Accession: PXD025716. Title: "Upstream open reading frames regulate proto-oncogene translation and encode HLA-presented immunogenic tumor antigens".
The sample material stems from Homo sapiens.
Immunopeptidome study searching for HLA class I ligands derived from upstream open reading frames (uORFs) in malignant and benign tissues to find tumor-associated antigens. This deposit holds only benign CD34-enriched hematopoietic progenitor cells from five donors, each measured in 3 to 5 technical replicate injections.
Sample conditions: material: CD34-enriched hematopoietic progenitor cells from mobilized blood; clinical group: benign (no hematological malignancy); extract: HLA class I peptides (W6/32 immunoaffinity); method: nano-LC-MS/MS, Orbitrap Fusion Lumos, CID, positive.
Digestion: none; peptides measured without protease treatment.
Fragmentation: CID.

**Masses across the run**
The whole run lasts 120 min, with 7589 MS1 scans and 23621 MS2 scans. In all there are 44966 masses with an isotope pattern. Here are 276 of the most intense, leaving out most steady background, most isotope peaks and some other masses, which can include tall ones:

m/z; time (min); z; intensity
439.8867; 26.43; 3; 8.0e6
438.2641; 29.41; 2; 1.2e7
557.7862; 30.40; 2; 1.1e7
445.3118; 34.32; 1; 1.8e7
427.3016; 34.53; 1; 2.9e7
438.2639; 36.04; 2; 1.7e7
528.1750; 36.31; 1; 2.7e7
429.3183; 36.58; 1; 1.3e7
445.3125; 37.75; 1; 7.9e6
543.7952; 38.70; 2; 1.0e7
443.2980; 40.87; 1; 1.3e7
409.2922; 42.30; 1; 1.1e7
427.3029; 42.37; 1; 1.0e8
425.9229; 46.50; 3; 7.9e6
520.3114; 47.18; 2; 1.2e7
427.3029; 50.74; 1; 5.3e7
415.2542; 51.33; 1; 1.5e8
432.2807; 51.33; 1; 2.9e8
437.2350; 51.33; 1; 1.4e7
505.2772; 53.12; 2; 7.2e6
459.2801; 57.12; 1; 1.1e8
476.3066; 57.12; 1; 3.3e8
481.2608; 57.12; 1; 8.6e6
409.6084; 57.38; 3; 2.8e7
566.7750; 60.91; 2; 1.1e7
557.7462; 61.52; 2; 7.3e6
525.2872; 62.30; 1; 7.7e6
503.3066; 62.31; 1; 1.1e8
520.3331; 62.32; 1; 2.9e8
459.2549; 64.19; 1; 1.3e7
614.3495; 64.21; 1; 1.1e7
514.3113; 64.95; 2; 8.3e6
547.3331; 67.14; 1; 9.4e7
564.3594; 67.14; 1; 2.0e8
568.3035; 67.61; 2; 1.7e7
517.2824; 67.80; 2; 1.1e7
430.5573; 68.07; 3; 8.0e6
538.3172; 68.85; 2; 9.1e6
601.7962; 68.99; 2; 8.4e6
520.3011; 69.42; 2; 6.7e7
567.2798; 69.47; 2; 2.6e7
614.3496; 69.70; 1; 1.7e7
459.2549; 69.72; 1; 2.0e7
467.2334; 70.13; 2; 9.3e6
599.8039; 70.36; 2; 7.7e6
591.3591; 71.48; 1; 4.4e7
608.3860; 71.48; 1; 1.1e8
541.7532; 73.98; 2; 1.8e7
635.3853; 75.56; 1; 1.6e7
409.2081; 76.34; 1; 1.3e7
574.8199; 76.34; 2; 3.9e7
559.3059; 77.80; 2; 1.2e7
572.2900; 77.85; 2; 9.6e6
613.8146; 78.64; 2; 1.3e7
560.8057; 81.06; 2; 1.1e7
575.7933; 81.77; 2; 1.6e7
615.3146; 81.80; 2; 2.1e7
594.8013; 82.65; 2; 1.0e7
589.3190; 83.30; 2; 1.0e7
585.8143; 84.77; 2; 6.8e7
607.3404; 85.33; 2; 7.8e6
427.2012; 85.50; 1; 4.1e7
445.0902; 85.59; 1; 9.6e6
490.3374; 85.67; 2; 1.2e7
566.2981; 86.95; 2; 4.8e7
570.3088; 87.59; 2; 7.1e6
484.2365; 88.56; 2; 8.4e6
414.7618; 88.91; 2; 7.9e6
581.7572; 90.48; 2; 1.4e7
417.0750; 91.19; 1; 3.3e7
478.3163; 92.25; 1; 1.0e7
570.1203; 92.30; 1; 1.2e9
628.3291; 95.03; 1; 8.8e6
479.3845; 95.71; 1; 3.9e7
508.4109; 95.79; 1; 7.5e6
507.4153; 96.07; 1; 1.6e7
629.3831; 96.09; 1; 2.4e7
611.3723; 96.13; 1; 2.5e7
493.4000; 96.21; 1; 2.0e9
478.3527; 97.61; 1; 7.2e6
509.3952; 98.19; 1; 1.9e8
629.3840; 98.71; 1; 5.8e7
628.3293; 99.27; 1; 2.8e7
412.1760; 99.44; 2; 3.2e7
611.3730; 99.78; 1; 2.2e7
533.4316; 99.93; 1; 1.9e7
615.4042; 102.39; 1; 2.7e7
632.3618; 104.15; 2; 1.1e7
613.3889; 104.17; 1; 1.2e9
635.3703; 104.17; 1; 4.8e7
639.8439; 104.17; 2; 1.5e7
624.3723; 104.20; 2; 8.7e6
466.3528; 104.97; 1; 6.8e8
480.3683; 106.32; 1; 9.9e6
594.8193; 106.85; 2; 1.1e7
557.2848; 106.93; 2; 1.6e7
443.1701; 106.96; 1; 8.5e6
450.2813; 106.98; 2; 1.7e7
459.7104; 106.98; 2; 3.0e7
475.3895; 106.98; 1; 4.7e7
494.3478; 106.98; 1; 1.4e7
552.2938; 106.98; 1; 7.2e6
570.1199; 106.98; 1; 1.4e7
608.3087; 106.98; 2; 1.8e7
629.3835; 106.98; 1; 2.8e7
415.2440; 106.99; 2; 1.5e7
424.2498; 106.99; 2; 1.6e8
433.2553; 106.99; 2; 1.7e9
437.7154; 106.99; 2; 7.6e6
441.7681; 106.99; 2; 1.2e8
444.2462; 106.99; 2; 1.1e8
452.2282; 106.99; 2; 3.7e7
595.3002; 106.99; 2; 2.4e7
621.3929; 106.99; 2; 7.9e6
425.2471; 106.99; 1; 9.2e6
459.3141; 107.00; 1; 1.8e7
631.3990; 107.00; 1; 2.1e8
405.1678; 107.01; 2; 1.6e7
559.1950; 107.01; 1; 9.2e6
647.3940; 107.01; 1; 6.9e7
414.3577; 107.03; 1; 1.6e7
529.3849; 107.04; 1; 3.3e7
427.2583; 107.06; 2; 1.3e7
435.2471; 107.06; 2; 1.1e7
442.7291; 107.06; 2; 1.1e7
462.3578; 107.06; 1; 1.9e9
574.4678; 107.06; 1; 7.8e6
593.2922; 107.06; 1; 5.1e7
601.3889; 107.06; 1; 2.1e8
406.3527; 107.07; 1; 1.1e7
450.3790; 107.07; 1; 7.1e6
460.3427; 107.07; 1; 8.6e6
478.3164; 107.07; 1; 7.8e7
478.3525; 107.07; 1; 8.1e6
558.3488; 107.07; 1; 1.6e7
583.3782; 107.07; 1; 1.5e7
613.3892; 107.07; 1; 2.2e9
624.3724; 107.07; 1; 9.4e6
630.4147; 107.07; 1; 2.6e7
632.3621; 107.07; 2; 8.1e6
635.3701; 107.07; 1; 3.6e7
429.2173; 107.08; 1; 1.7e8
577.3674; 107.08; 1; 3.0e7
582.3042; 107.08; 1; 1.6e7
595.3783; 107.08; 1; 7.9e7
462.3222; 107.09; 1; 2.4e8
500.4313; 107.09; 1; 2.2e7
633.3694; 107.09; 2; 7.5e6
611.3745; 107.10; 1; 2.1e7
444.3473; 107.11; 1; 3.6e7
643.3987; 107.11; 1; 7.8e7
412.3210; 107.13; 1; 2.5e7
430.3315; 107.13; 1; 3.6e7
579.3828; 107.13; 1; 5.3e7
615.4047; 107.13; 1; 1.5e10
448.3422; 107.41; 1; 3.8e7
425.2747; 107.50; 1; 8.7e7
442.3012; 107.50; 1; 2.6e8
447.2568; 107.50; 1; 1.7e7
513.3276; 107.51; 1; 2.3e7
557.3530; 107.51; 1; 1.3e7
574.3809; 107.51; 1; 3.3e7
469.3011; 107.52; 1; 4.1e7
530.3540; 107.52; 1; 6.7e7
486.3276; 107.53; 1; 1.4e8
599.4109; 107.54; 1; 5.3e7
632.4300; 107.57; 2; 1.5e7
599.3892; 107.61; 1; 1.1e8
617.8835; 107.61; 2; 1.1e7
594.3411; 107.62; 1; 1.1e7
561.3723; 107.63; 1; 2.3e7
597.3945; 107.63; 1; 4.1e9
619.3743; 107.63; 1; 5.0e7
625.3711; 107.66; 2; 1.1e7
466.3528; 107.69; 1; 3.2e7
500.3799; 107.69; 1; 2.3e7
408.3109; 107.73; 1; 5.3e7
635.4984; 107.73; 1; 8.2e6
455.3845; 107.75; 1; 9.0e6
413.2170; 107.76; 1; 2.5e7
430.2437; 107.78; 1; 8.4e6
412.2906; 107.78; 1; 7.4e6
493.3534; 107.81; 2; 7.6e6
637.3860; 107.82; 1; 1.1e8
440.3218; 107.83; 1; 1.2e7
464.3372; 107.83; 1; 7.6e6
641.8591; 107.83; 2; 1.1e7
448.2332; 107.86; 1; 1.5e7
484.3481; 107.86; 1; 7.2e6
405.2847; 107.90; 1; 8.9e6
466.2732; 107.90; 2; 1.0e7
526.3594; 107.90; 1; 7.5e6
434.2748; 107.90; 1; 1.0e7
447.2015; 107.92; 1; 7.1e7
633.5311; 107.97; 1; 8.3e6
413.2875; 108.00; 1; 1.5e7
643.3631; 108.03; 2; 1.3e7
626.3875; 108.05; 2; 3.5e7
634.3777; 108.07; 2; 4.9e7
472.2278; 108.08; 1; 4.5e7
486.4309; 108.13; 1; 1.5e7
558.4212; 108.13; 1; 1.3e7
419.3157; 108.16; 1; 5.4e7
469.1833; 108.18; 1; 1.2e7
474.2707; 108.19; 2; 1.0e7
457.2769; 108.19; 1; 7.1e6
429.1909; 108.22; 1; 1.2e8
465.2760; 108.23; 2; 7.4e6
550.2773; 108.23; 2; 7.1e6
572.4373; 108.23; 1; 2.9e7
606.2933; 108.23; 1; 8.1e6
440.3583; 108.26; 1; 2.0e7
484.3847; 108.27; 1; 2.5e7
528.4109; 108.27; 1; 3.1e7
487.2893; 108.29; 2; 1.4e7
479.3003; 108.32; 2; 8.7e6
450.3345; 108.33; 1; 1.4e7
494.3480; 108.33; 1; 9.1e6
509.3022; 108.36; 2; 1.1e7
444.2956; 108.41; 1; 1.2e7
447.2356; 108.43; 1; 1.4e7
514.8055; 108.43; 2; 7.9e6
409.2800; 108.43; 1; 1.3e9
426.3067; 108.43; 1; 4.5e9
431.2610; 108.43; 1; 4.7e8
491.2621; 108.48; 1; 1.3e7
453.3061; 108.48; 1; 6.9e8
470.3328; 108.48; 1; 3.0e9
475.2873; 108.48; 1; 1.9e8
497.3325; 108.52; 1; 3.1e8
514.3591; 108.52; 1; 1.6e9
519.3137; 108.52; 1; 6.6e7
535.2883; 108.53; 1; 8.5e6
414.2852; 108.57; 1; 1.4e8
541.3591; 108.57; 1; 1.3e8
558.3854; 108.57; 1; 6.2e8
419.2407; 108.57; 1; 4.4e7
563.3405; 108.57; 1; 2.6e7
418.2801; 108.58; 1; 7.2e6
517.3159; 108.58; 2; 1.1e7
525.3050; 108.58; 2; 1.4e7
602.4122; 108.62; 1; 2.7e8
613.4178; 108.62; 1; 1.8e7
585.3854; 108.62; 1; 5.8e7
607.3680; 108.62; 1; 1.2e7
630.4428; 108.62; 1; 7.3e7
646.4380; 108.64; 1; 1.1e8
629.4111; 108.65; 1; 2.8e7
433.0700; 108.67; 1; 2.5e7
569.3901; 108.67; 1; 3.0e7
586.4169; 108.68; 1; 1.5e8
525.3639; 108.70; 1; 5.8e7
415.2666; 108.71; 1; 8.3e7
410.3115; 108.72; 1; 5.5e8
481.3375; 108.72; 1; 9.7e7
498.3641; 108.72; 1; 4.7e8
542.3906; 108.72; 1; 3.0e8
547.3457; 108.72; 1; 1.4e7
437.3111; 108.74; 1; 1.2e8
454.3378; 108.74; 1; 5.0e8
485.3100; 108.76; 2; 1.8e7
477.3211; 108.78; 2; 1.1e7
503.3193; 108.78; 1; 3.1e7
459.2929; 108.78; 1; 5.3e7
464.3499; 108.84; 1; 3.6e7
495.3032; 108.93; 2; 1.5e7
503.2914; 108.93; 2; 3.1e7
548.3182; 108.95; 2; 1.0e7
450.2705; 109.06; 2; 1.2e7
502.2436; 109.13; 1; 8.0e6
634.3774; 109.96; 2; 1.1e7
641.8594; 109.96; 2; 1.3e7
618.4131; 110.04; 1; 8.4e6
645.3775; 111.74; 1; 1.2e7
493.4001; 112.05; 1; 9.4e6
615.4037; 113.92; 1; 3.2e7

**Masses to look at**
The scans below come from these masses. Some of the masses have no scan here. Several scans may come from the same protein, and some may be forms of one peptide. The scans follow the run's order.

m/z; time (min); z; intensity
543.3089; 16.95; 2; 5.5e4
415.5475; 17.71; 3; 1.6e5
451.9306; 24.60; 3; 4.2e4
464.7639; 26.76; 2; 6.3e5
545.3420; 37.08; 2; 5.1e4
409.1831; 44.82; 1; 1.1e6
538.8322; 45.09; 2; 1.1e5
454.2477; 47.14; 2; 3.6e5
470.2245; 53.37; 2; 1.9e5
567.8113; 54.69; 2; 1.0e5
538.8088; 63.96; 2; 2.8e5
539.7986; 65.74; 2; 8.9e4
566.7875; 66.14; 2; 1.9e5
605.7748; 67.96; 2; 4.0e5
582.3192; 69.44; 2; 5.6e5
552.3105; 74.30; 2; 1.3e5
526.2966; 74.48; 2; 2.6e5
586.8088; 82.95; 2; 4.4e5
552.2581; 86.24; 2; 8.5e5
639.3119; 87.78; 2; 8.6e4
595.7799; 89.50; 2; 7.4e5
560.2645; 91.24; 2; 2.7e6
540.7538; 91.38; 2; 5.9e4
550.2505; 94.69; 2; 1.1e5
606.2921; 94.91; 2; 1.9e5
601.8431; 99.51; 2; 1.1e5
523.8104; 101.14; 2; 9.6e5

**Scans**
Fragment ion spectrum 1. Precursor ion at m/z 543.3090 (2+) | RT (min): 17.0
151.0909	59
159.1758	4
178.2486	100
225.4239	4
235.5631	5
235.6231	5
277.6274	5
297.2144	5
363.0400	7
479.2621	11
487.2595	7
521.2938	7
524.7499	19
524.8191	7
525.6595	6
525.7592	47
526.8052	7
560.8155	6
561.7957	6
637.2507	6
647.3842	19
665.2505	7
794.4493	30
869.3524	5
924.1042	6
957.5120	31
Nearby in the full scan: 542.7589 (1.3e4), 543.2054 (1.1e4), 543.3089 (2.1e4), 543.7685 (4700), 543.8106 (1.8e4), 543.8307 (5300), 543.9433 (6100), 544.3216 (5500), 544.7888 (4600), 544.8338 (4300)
Suggested sequence: KYFSGVTKR - high, 90%
Protein: tRNA (guanine(10)-N(2))-methyltransferase TRMT11 (TRMT11, Q7Z4G4)
Ion assignments: 479.26 = y8++, 647.38 = y6, 794.45 = y7, 957.51 = y8

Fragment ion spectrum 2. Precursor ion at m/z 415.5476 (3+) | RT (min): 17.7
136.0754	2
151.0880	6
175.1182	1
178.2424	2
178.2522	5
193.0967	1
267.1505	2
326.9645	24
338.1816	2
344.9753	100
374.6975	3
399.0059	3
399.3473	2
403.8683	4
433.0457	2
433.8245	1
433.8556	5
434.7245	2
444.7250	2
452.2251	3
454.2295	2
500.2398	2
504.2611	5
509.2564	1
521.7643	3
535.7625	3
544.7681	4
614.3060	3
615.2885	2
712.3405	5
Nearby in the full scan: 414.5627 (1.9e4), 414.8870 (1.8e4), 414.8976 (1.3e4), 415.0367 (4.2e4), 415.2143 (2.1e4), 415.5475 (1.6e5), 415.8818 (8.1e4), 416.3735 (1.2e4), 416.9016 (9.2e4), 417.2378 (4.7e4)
Suggested sequence: GYRRPYNYR - very high, 99%
Protein: Y-box-binding protein 3 (YBX3, P16989)
Ion assignments: 136.08 = Imm-Y, 175.12 = y1, 193.10 = a2, 267.15 = b4++, 338.18 = y2, 434.72 = y6++, 452.23 = y3, 454.23 = b7++, 504.26 = y7-NH3++, 535.76 = b8++, 615.29 = y4, 712.34 = y5

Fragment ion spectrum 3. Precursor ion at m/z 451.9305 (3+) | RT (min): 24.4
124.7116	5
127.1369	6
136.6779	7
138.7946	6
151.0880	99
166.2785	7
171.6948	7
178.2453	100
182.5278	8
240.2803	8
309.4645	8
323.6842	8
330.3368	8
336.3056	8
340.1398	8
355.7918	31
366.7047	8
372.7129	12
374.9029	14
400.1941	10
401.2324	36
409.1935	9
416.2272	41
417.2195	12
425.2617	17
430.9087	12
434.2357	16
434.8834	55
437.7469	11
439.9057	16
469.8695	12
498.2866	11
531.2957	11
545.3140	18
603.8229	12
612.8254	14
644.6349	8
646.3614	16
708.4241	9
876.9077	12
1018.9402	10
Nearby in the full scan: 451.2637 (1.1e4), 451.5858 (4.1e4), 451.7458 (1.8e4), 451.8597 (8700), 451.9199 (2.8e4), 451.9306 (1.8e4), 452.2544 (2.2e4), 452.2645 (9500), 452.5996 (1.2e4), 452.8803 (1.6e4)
Suggested sequence: RMLPPLTKNQR - very high, 99%
Protein: Interferon regulatory factor 1 (IRF1, P10914)
Ion assignments: 323.68 = y5++, 400.19 = y3-NH3, 401.23 = b3, 417.22 = y3, 498.29 = b4, 545.31 = y4, 646.36 = y5, 708.42 = b6

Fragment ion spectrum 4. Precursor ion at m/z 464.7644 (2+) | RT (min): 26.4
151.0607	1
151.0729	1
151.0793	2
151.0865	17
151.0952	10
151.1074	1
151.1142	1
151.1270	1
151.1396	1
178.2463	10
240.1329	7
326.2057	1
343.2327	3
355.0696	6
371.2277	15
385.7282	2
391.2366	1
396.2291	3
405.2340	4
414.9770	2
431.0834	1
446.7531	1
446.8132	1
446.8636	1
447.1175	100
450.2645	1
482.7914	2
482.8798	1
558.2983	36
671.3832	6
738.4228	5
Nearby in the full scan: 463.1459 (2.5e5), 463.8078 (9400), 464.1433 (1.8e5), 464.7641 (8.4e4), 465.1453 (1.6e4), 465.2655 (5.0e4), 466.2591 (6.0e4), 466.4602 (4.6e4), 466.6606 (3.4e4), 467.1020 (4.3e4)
Suggested sequence: no confident match

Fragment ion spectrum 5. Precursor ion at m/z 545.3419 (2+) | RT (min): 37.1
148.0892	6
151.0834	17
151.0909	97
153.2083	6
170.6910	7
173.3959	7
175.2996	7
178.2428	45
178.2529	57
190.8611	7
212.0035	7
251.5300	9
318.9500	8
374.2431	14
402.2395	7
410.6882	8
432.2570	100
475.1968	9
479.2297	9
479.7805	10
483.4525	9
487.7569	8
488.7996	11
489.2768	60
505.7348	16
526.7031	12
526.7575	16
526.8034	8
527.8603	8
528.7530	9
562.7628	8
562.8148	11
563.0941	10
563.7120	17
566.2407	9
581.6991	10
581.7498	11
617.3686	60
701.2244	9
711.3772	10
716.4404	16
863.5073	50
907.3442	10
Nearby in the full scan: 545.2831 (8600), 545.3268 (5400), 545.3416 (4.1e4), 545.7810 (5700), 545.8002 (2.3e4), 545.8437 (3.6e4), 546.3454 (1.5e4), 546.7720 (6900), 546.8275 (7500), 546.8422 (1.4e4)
Suggested sequence: IIFVKSVQR - very high, 99%
Protein: ATP-dependent RNA helicase DDX39A (DDX39A, O00148)
Ion assignments: 374.24 = b3, 432.26 = y7++, 488.80 = y8++, 489.28 = y4, 617.37 = y5, 716.44 = y6, 863.51 = y7

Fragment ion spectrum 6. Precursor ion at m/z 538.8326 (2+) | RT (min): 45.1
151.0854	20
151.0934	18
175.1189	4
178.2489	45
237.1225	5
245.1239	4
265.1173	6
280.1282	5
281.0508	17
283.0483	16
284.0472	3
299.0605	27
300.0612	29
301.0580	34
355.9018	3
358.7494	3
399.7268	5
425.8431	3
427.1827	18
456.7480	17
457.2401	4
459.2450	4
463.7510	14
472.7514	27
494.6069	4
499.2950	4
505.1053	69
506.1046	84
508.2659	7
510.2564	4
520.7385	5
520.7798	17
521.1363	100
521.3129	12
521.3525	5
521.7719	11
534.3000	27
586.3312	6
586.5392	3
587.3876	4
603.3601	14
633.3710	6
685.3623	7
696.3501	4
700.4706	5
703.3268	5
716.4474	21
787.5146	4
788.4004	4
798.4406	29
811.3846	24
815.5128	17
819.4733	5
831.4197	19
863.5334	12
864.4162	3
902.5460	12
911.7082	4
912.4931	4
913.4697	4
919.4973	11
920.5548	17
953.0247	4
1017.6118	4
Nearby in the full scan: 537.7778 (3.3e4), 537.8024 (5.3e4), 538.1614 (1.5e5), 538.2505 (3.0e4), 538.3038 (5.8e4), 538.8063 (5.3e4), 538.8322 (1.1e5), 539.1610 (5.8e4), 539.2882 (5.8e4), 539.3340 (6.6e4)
Suggested sequence: RGYLIIVSR - high, 90%
Protein: Vacuolar protein sorting-associated protein 11 homolog (VPS11, Q9H270)
Ion assignments: 175.12 = y1, 245.12 = y2-NH3, 586.33 = b5-NH3, 587.39 = y5, 603.36 = b5, 700.47 = y6, 716.45 = b6, 787.51 = a7, 815.51 = b7, 863.53 = y7, 902.55 = b8, 920.55 = y8

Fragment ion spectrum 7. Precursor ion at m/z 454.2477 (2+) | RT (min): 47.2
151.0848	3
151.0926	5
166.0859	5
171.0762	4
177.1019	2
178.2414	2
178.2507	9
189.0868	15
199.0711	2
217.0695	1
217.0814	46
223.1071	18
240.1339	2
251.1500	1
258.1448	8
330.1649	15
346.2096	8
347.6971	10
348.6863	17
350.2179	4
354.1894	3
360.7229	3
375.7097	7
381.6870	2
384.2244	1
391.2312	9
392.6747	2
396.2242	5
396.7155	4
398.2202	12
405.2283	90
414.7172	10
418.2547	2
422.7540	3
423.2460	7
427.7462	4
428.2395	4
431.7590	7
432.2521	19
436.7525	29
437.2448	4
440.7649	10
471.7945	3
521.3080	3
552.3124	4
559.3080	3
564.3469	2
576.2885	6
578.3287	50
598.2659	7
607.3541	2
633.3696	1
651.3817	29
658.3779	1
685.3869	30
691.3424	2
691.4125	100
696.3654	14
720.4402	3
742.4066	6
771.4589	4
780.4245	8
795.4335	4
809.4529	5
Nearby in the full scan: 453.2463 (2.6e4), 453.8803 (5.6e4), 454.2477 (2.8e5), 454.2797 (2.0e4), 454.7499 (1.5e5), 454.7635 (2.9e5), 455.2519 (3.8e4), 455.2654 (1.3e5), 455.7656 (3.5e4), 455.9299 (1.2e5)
Suggested sequence: SEIGKAVGF - very high, 99%
Protein: Claspin (CLSPN, Q9HAW4)
Ion assignments: 166.09 = y1, 189.09 = a2, 199.07 = b2-H2O, 217.08 = b2, 223.11 = y2, 258.14 = b5++, 330.16 = b3, 346.21 = y7++, 521.31 = y5, 578.33 = y6, 685.39 = b7, 691.41 = y7, 742.41 = b8

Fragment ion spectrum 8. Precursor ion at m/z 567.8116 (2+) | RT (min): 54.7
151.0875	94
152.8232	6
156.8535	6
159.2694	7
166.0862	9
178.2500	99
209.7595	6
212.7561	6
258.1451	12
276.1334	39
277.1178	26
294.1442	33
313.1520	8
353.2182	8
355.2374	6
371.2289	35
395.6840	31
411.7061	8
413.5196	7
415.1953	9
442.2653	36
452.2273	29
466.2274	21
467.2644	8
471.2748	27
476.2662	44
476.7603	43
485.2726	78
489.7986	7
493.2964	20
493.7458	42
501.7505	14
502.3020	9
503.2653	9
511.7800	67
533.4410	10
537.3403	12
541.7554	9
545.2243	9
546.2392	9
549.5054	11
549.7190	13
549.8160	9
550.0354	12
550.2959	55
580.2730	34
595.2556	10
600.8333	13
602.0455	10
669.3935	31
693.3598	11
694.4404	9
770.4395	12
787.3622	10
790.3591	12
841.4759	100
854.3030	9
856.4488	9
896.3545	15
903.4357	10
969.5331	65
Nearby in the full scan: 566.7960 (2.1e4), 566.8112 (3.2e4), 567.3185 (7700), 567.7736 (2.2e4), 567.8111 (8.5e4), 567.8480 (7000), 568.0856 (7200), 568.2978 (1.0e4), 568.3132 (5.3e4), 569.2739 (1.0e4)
Suggested sequence: KELALNTAQF - very high, 99%
Protein: Sorting nexin-1 (SNX1, Q13596)
Ion assignments: 166.09 = y1, 258.15 = b2, 276.13 = y2-H2O, 277.12 = y2-NH3, 294.14 = y2, 353.22 = b3-H2O, 371.23 = b3, 415.20 = int. NTAQ, 442.27 = b4, 466.23 = y4, 476.27 = b9-H2O++, 476.76 = b9-NH3++, 485.27 = b9++, 537.34 = b5-H2O, 580.27 = y5, 669.39 = b6, 693.36 = y6, 770.44 = b7, 841.48 = b8, 969.53 = b9

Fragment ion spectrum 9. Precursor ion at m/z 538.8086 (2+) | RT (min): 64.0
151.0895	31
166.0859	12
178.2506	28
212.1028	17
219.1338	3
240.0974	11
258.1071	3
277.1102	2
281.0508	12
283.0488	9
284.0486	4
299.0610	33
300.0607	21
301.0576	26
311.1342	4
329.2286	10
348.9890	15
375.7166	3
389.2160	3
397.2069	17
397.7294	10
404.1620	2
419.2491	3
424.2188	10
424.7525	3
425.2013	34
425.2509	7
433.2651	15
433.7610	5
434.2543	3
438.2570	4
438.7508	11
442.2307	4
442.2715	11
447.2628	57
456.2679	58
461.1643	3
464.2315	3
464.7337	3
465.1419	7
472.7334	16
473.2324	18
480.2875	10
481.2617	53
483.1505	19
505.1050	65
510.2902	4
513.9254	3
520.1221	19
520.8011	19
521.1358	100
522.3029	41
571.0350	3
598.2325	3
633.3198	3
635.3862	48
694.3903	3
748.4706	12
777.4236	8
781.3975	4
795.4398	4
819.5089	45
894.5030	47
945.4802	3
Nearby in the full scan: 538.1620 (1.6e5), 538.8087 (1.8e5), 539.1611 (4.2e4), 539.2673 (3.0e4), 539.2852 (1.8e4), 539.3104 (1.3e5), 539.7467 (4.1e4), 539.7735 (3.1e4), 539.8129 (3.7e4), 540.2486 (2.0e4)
Suggested sequence: QEALIRTVF - very high, 99%
Protein: Unhealthy ribosome biogenesis protein 2 homolog (URB2, Q14146)
Ion assignments: 166.09 = y1, 240.10 = b2-H2O, 258.11 = b2, 311.13 = b3-H2O, 397.73 = b7-H2O++, 424.22 = b4-H2O, 425.20 = b4-NH3, 442.23 = b4, 447.26 = b8-H2O++, 456.27 = b8++, 522.30 = y4, 635.39 = y5, 694.39 = b6-NH3, 748.47 = y6, 795.44 = b7-NH3, 819.51 = y7, 894.50 = b8-NH3

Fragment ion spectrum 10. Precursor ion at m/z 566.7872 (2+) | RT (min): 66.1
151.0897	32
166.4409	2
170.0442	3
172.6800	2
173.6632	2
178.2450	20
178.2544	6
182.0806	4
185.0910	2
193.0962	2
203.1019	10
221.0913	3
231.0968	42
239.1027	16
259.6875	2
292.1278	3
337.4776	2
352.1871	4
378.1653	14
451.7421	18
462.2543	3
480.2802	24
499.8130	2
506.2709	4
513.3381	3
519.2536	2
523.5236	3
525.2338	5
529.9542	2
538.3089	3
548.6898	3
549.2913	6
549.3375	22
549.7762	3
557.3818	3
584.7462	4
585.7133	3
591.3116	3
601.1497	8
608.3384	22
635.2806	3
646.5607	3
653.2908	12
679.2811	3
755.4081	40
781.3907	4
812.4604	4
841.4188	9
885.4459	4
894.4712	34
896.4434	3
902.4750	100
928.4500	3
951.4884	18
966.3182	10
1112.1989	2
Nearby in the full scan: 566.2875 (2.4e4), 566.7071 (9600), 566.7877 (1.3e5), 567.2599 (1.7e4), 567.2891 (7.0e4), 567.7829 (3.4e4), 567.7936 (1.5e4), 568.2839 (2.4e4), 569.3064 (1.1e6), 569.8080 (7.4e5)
Suggested sequence: TEFFQKLGY - very high, 99%
Protein: Protein FAM47E (FAM47E, Q6ZV65)
Ion assignments: 182.08 = y1, 203.10 = a2, 221.09 = y2-H2O, 231.10 = b2, 239.10 = y2, 352.19 = y3, 378.17 = b3, 451.74 = y7++, 480.28 = y4, 525.23 = b4, 591.31 = y5-NH3, 608.34 = y5, 635.28 = b5-H2O, 653.29 = b5, 755.41 = y6, 781.39 = b6, 885.45 = y7-NH3, 894.47 = b7, 902.48 = y7, 951.49 = b8

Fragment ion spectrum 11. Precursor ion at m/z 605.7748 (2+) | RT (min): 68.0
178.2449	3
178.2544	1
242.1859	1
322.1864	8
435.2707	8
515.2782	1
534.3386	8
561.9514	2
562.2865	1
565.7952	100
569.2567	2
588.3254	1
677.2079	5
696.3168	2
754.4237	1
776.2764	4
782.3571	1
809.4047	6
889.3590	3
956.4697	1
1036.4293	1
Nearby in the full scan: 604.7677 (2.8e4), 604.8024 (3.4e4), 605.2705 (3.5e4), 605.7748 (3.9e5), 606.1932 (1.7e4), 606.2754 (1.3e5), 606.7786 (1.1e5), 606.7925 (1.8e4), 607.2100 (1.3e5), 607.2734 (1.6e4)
Suggested sequence: GECEEEIVRF - low, 60%; or something else - low, 40%
Protein: Interferon-related developmental regulator 2 (IFRD2, Q12894), if the peptide is right
Ion assignments: 322.19 = y2, 534.34 = y4, 677.21 = b6, 889.36 = b8

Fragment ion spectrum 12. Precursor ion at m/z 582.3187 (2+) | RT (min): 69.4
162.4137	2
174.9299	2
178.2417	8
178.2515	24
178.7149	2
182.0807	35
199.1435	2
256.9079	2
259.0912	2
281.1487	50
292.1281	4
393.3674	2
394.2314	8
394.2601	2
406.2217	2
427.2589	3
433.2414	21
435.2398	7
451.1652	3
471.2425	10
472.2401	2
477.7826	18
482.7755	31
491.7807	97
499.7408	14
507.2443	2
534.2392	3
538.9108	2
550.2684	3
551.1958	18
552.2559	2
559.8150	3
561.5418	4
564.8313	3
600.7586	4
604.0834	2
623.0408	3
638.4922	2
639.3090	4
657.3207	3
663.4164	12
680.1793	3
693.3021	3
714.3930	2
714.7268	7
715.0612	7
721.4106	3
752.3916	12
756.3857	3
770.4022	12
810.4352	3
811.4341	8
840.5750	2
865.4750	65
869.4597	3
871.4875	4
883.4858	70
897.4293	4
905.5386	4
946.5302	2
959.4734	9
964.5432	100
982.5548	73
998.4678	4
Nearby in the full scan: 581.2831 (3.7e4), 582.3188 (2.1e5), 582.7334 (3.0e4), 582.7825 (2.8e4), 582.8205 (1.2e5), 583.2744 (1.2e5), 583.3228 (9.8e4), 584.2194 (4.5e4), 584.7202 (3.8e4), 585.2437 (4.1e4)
Suggested sequence: EELERILVY - very high, 99%
Protein: V-type proton ATPase 116 kDa subunit a 2 (ATP6V0A2, Q9Y487)
Ion assignments: 182.08 = y1, 259.09 = b2, 281.15 = y2, 394.23 = y3, 433.24 = b7-H2O++, 482.78 = b8-H2O++, 491.78 = b8++, 639.31 = b5-H2O, 657.32 = b5, 663.42 = y5, 752.39 = b6-H2O, 770.40 = b6, 865.48 = b7-H2O, 883.49 = b7, 905.54 = y7, 964.54 = b8-H2O, 982.55 = b8

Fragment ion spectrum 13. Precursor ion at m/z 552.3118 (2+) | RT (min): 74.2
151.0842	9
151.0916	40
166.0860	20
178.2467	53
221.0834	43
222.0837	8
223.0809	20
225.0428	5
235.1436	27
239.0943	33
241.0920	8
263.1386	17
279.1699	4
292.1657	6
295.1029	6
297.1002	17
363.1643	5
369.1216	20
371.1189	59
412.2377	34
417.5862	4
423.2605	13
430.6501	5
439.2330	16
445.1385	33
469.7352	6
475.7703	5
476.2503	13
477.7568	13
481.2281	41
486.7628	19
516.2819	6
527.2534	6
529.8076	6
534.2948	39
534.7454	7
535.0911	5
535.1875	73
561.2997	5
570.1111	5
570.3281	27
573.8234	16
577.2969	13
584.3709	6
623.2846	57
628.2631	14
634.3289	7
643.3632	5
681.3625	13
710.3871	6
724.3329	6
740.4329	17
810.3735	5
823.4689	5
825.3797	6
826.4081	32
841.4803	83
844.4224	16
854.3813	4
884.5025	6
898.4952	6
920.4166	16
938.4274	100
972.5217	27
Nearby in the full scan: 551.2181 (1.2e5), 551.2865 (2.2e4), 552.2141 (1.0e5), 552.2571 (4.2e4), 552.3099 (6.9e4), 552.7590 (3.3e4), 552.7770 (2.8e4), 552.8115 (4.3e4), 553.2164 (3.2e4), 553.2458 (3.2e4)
Suggested sequence: VYTGLFYKL - very high, 99%
Protein: Nucleoside diphosphate-linked moiety X motif 6 (NUDT6, P53370)
Ion assignments: 235.14 = a2, 263.14 = b2, 412.24 = y7-H2O++, 423.26 = y3, 439.23 = int. FYK, 477.76 = b8-H2O++, 486.76 = b8++, 516.28 = b5-H2O, 534.29 = b5, 570.33 = y4, 681.36 = b6, 740.43 = y6, 823.47 = y7-H2O, 826.41 = b7-H2O, 841.48 = y7, 844.42 = b7, 972.52 = b8
Likely interfering peptide: AYQLM(ox)TDVF, 2+, precursor 552.26. Ions: 166.09 = y1, 363.16 = b3, 476.25 = b4, 481.23 = y4, 623.28 = b5, 628.26 = y5, 724.33 = b6, 938.43 = b8

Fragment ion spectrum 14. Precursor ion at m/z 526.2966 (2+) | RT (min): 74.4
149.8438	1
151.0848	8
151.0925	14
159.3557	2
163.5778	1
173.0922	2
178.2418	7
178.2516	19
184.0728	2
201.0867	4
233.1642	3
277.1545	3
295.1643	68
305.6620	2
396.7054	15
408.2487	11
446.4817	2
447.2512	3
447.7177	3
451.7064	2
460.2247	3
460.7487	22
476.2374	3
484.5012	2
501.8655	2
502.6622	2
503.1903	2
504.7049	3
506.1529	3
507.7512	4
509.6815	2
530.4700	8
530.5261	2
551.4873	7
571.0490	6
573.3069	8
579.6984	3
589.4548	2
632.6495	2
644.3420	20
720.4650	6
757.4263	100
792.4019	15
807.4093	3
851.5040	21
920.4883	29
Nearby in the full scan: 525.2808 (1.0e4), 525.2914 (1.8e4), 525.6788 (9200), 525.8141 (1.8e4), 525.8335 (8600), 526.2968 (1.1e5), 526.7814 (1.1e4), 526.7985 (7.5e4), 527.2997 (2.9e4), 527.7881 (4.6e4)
Suggested sequence: AEMKIAIYL - very high, 99%
Protein: HEAT repeat-containing protein 1 (HEATR1, Q9H583)
Ion assignments: 173.09 = a2, 201.09 = b2, 277.15 = y2-H2O, 295.16 = y2, 408.25 = y3, 460.22 = b4, 460.75 = b8++, 573.31 = b5, 644.34 = b6, 720.47 = y6, 757.43 = b7, 851.50 = y7, 920.49 = b8

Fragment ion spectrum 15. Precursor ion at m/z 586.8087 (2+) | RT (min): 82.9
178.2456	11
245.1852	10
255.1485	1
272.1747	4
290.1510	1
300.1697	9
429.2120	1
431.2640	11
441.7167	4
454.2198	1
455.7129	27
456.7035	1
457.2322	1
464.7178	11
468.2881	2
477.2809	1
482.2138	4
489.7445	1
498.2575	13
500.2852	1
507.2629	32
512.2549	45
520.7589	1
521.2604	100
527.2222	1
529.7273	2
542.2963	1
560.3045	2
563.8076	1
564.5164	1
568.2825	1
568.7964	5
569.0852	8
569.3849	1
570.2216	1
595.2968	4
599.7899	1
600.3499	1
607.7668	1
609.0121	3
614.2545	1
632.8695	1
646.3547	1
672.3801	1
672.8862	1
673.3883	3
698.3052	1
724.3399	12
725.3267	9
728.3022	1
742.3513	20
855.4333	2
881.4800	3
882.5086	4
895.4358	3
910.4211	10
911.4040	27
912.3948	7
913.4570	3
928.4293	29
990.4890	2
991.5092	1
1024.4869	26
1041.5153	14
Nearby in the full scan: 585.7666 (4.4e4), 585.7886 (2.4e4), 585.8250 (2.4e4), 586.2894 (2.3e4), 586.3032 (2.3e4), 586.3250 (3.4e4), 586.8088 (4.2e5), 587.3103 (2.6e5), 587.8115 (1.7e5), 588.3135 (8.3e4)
Suggested sequence: QYAHLEWLL - very high, 99%
Protein: Nuclear exosome regulator NRDE2 (NRDE2, Q9H7Z3)
Ion assignments: 245.19 = y2, 272.17 = int. WL-CO, 300.17 = int. WL, 429.21 = int. LEW, 431.26 = y3, 455.71 = b7-H2O++, 464.72 = b7++, 482.21 = b4-H2O, 512.25 = b8-H2O++, 521.26 = b8++, 542.30 = y4-H2O, 560.30 = y4, 595.30 = b5-H2O, 673.39 = y5, 724.34 = b6-H2O, 725.33 = b6-NH3, 742.35 = b6, 881.48 = y7, 910.42 = b7-H2O, 911.40 = b7-NH3, 928.43 = b7, 1024.49 = b8-NH3, 1041.52 = b8

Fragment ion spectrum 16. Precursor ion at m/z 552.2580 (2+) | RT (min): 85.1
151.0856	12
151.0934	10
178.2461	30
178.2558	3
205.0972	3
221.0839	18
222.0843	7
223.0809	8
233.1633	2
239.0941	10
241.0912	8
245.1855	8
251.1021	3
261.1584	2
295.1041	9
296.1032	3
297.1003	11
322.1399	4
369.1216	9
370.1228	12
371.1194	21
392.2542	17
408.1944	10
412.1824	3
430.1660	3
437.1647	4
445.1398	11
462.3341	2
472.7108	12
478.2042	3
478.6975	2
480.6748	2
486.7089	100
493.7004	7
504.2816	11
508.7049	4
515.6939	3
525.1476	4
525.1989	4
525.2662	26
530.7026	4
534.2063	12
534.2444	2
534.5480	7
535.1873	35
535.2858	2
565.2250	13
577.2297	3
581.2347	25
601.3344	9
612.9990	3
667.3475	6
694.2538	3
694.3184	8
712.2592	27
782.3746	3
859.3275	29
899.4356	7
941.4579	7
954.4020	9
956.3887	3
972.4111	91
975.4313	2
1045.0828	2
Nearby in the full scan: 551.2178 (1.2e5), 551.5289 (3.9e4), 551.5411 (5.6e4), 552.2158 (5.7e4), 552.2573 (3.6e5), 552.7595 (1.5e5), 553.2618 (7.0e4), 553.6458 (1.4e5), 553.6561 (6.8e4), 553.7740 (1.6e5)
Suggested sequence: SYADQM(ox)FLL - very high, 99%
Protein: Short transient receptor potential channel 4-associated protein (TRPC4AP, Q8TEL6)
Ion assignments: 245.19 = y2, 251.10 = b2, 322.14 = b3, 392.25 = y3, 408.19 = int. M(ox)FL, 437.16 = b4, 565.23 = b5, 667.35 = y5, 694.25 = b6-H2O, 712.26 = b6, 782.37 = y6, 859.33 = b7, 954.40 = b8-H2O, 972.41 = b8

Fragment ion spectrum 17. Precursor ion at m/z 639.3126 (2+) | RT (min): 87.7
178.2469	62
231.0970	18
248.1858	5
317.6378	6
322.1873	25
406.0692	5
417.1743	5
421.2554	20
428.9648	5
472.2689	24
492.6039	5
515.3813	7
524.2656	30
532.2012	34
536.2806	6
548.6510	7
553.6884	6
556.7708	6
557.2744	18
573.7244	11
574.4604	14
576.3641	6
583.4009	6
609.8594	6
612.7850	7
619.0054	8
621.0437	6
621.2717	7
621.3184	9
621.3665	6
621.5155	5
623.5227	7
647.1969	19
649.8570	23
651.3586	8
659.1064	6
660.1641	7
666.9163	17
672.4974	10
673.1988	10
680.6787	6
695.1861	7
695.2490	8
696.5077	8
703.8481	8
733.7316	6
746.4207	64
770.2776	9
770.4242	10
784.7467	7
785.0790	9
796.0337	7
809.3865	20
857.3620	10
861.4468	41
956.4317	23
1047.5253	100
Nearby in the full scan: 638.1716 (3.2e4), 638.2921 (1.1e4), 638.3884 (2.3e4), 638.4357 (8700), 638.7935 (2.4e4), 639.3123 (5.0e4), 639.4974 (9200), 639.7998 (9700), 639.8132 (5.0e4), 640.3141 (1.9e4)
Suggested sequence: TEWDPLDVRF - very high, 99%
Protein: WD repeat-containing and planar cell polarity effector protein fritz homolog (WDPCP, O95876)
Ion assignments: 231.10 = b2, 322.19 = y2, 417.17 = b3, 421.26 = y3, 524.27 = y8++, 532.20 = b4, 536.28 = y4, 556.77 = b9++, 746.42 = y6, 857.36 = b7, 861.45 = y7, 956.43 = b8, 1047.53 = y8

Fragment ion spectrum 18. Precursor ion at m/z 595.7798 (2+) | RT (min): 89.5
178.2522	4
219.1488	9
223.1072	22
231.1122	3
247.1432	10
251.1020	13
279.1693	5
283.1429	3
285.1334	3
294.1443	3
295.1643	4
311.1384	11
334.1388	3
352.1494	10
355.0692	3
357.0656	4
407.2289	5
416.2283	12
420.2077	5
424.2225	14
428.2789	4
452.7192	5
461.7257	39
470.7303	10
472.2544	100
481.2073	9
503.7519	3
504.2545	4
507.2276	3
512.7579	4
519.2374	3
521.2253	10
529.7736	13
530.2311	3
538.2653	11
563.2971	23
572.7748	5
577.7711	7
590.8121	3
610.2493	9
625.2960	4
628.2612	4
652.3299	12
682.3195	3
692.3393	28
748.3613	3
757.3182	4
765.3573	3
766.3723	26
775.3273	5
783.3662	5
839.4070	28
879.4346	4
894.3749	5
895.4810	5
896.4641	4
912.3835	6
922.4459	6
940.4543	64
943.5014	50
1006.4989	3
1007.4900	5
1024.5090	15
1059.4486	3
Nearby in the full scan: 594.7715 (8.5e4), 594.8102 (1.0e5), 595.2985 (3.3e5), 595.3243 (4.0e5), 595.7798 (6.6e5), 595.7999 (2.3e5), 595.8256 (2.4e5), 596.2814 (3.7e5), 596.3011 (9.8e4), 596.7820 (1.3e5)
Suggested sequence: SYTFEFHFL - very high, 99%
Protein: Nucleosome assembly protein 1-like 3 (NAP1L3, Q99457)
Ion assignments: 223.11 = a2, 251.10 = b2, 279.17 = y2, 285.13 = int. FH, 334.14 = b3-H2O, 352.15 = b3, 416.23 = y3, 420.21 = y6++, 461.73 = y7-H2O++, 470.73 = y7++, 481.21 = b4-H2O, 521.23 = b8-H2O++, 530.23 = b8++, 563.30 = y4, 610.25 = b5-H2O, 628.26 = b5, 692.34 = y5, 757.32 = b6-H2O, 775.33 = b6, 839.41 = y6, 894.37 = b7-H2O, 912.38 = b7, 922.45 = y7-H2O, 940.45 = y7, 1059.45 = b8

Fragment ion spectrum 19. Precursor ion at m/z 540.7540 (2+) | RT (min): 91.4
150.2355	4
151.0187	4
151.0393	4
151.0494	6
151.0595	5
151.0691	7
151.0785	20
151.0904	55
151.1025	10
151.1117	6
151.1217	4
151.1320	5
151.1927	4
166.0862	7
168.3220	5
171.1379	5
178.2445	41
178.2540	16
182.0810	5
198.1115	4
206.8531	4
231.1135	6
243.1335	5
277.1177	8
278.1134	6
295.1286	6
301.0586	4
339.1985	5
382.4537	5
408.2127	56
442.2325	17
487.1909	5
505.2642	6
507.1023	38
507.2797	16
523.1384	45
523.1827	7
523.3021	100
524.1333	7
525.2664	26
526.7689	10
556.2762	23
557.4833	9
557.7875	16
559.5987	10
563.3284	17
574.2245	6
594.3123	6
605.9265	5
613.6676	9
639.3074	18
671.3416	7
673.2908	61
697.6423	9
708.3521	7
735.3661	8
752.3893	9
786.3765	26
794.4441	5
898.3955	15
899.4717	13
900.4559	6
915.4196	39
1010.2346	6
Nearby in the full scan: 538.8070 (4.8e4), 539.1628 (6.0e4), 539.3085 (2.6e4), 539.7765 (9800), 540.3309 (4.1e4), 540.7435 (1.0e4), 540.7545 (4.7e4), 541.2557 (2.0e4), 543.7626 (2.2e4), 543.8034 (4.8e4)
Suggested sequence: GEWNSVLEF - very high, 99%
Protein: Oxysterol-binding protein-related protein 11 (OSBPL11, Q9BXB4)
Ion assignments: 166.09 = y1, 277.12 = y2-H2O, 295.13 = y2, 408.21 = y3, 487.19 = b4, 507.28 = y4, 574.22 = b5, 594.31 = y5, 673.29 = b6, 708.35 = y6, 786.38 = b7, 898.40 = b8-NH3, 915.42 = b8

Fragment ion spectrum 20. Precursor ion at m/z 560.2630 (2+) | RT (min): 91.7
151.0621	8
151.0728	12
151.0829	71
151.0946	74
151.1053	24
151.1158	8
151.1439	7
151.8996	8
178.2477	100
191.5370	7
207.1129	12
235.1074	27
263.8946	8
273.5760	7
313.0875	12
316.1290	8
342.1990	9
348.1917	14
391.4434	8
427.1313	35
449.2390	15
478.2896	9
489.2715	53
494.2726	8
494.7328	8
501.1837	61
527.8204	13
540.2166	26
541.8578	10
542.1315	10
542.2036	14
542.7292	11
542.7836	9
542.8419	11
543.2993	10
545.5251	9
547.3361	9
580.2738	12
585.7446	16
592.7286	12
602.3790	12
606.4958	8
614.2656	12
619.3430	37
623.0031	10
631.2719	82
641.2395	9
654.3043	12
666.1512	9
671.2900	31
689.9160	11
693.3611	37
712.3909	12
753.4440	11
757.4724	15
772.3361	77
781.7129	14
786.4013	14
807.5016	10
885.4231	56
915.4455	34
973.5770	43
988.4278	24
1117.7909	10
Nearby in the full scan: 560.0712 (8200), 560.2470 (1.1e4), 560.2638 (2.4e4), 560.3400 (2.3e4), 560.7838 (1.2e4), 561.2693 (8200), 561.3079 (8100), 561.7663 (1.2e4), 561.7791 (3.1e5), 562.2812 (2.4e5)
Suggested sequence: SFLTM(ox)GYVW - high, 90%
Protein: Indoleamine 2,3-dioxygenase 2 (IDO2, Q6ZQW0)
Ion assignments: 207.11 = a2, 235.11 = b2, 348.19 = b3, 449.24 = b4, 671.29 = y5, 772.34 = y6, 885.42 = y7, 915.45 = b8

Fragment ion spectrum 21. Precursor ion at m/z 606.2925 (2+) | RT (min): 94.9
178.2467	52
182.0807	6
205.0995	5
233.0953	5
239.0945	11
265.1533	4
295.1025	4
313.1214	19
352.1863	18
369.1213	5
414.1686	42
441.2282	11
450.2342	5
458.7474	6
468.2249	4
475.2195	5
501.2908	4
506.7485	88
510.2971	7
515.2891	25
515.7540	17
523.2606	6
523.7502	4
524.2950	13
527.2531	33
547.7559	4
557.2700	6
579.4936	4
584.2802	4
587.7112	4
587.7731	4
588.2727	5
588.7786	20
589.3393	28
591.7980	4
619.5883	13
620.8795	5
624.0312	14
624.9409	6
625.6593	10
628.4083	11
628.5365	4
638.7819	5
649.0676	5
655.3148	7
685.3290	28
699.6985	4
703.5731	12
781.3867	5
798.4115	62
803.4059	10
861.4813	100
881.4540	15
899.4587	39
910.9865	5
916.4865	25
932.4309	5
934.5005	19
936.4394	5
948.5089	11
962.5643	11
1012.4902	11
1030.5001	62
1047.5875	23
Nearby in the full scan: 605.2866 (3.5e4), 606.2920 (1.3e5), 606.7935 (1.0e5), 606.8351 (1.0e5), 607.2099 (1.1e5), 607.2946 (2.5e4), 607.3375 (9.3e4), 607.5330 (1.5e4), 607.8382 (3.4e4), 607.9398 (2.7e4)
Suggested sequence: QEWLQLTMY - very high, 99%
Protein: Calpain small subunit 1 (CAPNS1, P04632)
Ion assignments: 182.08 = y1, 313.12 = y2, 414.17 = y3, 527.25 = y4, 557.27 = b4, 655.31 = y5, 685.33 = b5, 781.39 = b6-NH3, 798.41 = b6, 881.45 = b7-H2O, 899.46 = b7, 1012.49 = b8-H2O, 1030.50 = b8

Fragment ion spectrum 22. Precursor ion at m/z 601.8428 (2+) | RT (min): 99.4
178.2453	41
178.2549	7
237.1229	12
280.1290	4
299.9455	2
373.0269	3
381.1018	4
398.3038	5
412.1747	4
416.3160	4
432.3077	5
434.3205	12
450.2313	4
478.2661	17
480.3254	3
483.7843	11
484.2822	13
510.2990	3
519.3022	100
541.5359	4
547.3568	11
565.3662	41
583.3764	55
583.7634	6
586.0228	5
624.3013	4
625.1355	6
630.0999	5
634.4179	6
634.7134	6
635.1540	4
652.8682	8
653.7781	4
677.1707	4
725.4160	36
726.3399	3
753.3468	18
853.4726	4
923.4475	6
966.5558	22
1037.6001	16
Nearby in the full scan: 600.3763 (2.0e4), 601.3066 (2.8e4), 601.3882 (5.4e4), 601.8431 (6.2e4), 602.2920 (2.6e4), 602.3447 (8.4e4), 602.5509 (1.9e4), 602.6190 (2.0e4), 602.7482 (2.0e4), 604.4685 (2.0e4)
Suggested sequence: QELILQQIAF - low, 50%; or QELLLQQIAF - low, 50%
The I/L forms fit the peaks equally well.
Protein: Transcription factor Dp-1 (TFDP1, Q14186) (or a close relative)
Ion assignments under the best match: 237.12 = y2, 478.27 = y4, 484.28 = b4, 725.42 = b6, 853.47 = b7, 966.56 = b8, 1037.60 = b9
Likely interfering peptide: VYVDFEGINF, 2+, precursor 601.79. Ions: 280.13 = y2, 450.23 = y4, 624.30 = b5, 726.34 = y6, 753.35 = b6, 923.45 = b8

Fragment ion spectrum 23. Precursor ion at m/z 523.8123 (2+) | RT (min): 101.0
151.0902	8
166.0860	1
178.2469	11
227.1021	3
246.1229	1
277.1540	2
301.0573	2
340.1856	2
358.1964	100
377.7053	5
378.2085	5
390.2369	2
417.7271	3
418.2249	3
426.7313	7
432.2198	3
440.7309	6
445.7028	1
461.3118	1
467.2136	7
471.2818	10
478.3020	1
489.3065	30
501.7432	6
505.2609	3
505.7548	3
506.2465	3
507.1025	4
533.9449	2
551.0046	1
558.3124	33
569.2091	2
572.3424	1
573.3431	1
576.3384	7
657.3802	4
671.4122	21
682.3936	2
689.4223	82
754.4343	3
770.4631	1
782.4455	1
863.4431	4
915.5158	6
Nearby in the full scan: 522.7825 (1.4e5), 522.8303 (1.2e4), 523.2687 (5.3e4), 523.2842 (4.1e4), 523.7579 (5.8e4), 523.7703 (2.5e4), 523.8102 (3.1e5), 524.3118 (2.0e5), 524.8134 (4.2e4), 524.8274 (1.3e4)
Suggested sequence: IYLVSIPEL - very high, 99%
Protein: V-type proton ATPase 116 kDa subunit a 2 (ATP6V0A2, Q9Y487)
Ion assignments: 227.10 = int. PE, 277.15 = b2, 340.19 = y3-H2O, 358.20 = y3, 390.24 = b3, 461.31 = a4, 471.28 = y4, 489.31 = b4, 558.31 = y5, 576.34 = b5, 657.38 = y6, 671.41 = b6-H2O, 689.42 = b6, 770.46 = y7, 915.52 = b8

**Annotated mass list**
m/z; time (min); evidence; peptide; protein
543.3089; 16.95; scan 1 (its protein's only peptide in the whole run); KYFSGVTKR; TRMT11 (rests on one peptide)
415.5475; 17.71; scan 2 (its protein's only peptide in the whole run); GYRRPYNYR; YBX3 (rests on one peptide)
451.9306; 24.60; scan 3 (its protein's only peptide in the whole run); RMLPPLTKNQR; IRF1 (rests on one peptide)
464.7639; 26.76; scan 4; unknown; -
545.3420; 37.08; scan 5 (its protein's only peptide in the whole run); IIFVKSVQR; DDX39A (rests on one peptide)
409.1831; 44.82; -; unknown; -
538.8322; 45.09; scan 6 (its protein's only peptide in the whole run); RGYLIIVSR; VPS11 (rests on one peptide)
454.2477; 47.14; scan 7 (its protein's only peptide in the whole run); SEIGKAVGF; CLSPN (rests on one peptide)
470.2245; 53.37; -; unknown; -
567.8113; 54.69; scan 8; KELALNTAQF; SNX1
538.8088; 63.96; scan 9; QEALIRTVF; URB2
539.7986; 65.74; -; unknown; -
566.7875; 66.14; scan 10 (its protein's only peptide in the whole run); TEFFQKLGY; FAM47E (rests on one peptide)
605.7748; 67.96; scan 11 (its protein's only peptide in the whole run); GECEEEIVRF (uncertain); IFRD2, if the peptide is right (rests on one peptide)
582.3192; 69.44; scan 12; EELERILVY; ATP6V0A2
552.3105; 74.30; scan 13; VYTGLFYKL; NUDT6
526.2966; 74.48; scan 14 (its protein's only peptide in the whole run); AEMKIAIYL; HEATR1 (rests on one peptide)
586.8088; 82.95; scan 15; QYAHLEWLL; NRDE2
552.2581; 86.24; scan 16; SYADQM(ox)FLL; TRPC4AP
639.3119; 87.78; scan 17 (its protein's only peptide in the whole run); TEWDPLDVRF; WDPCP (rests on one peptide)
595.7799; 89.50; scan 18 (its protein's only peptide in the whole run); SYTFEFHFL; NAP1L3 (rests on one peptide)
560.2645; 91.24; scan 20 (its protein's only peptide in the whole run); SFLTM(ox)GYVW; IDO2 (rests on one peptide)
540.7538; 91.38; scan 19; GEWNSVLEF; OSBPL11
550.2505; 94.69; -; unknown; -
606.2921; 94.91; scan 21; QEWLQLTMY; CAPNS1
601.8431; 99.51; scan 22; QELILQQIAF (I or L uncertain); TFDP1 (or a close relative)
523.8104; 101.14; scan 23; IYLVSIPEL; ATP6V0A2

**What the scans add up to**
- Scans 12 and 23: 2 peptides of V-type proton ATPase 116 kDa subunit a 2 (ATP6V0A2, Q9Y487). These scans cover residues 59-67 and 583-591 of its 856 residues.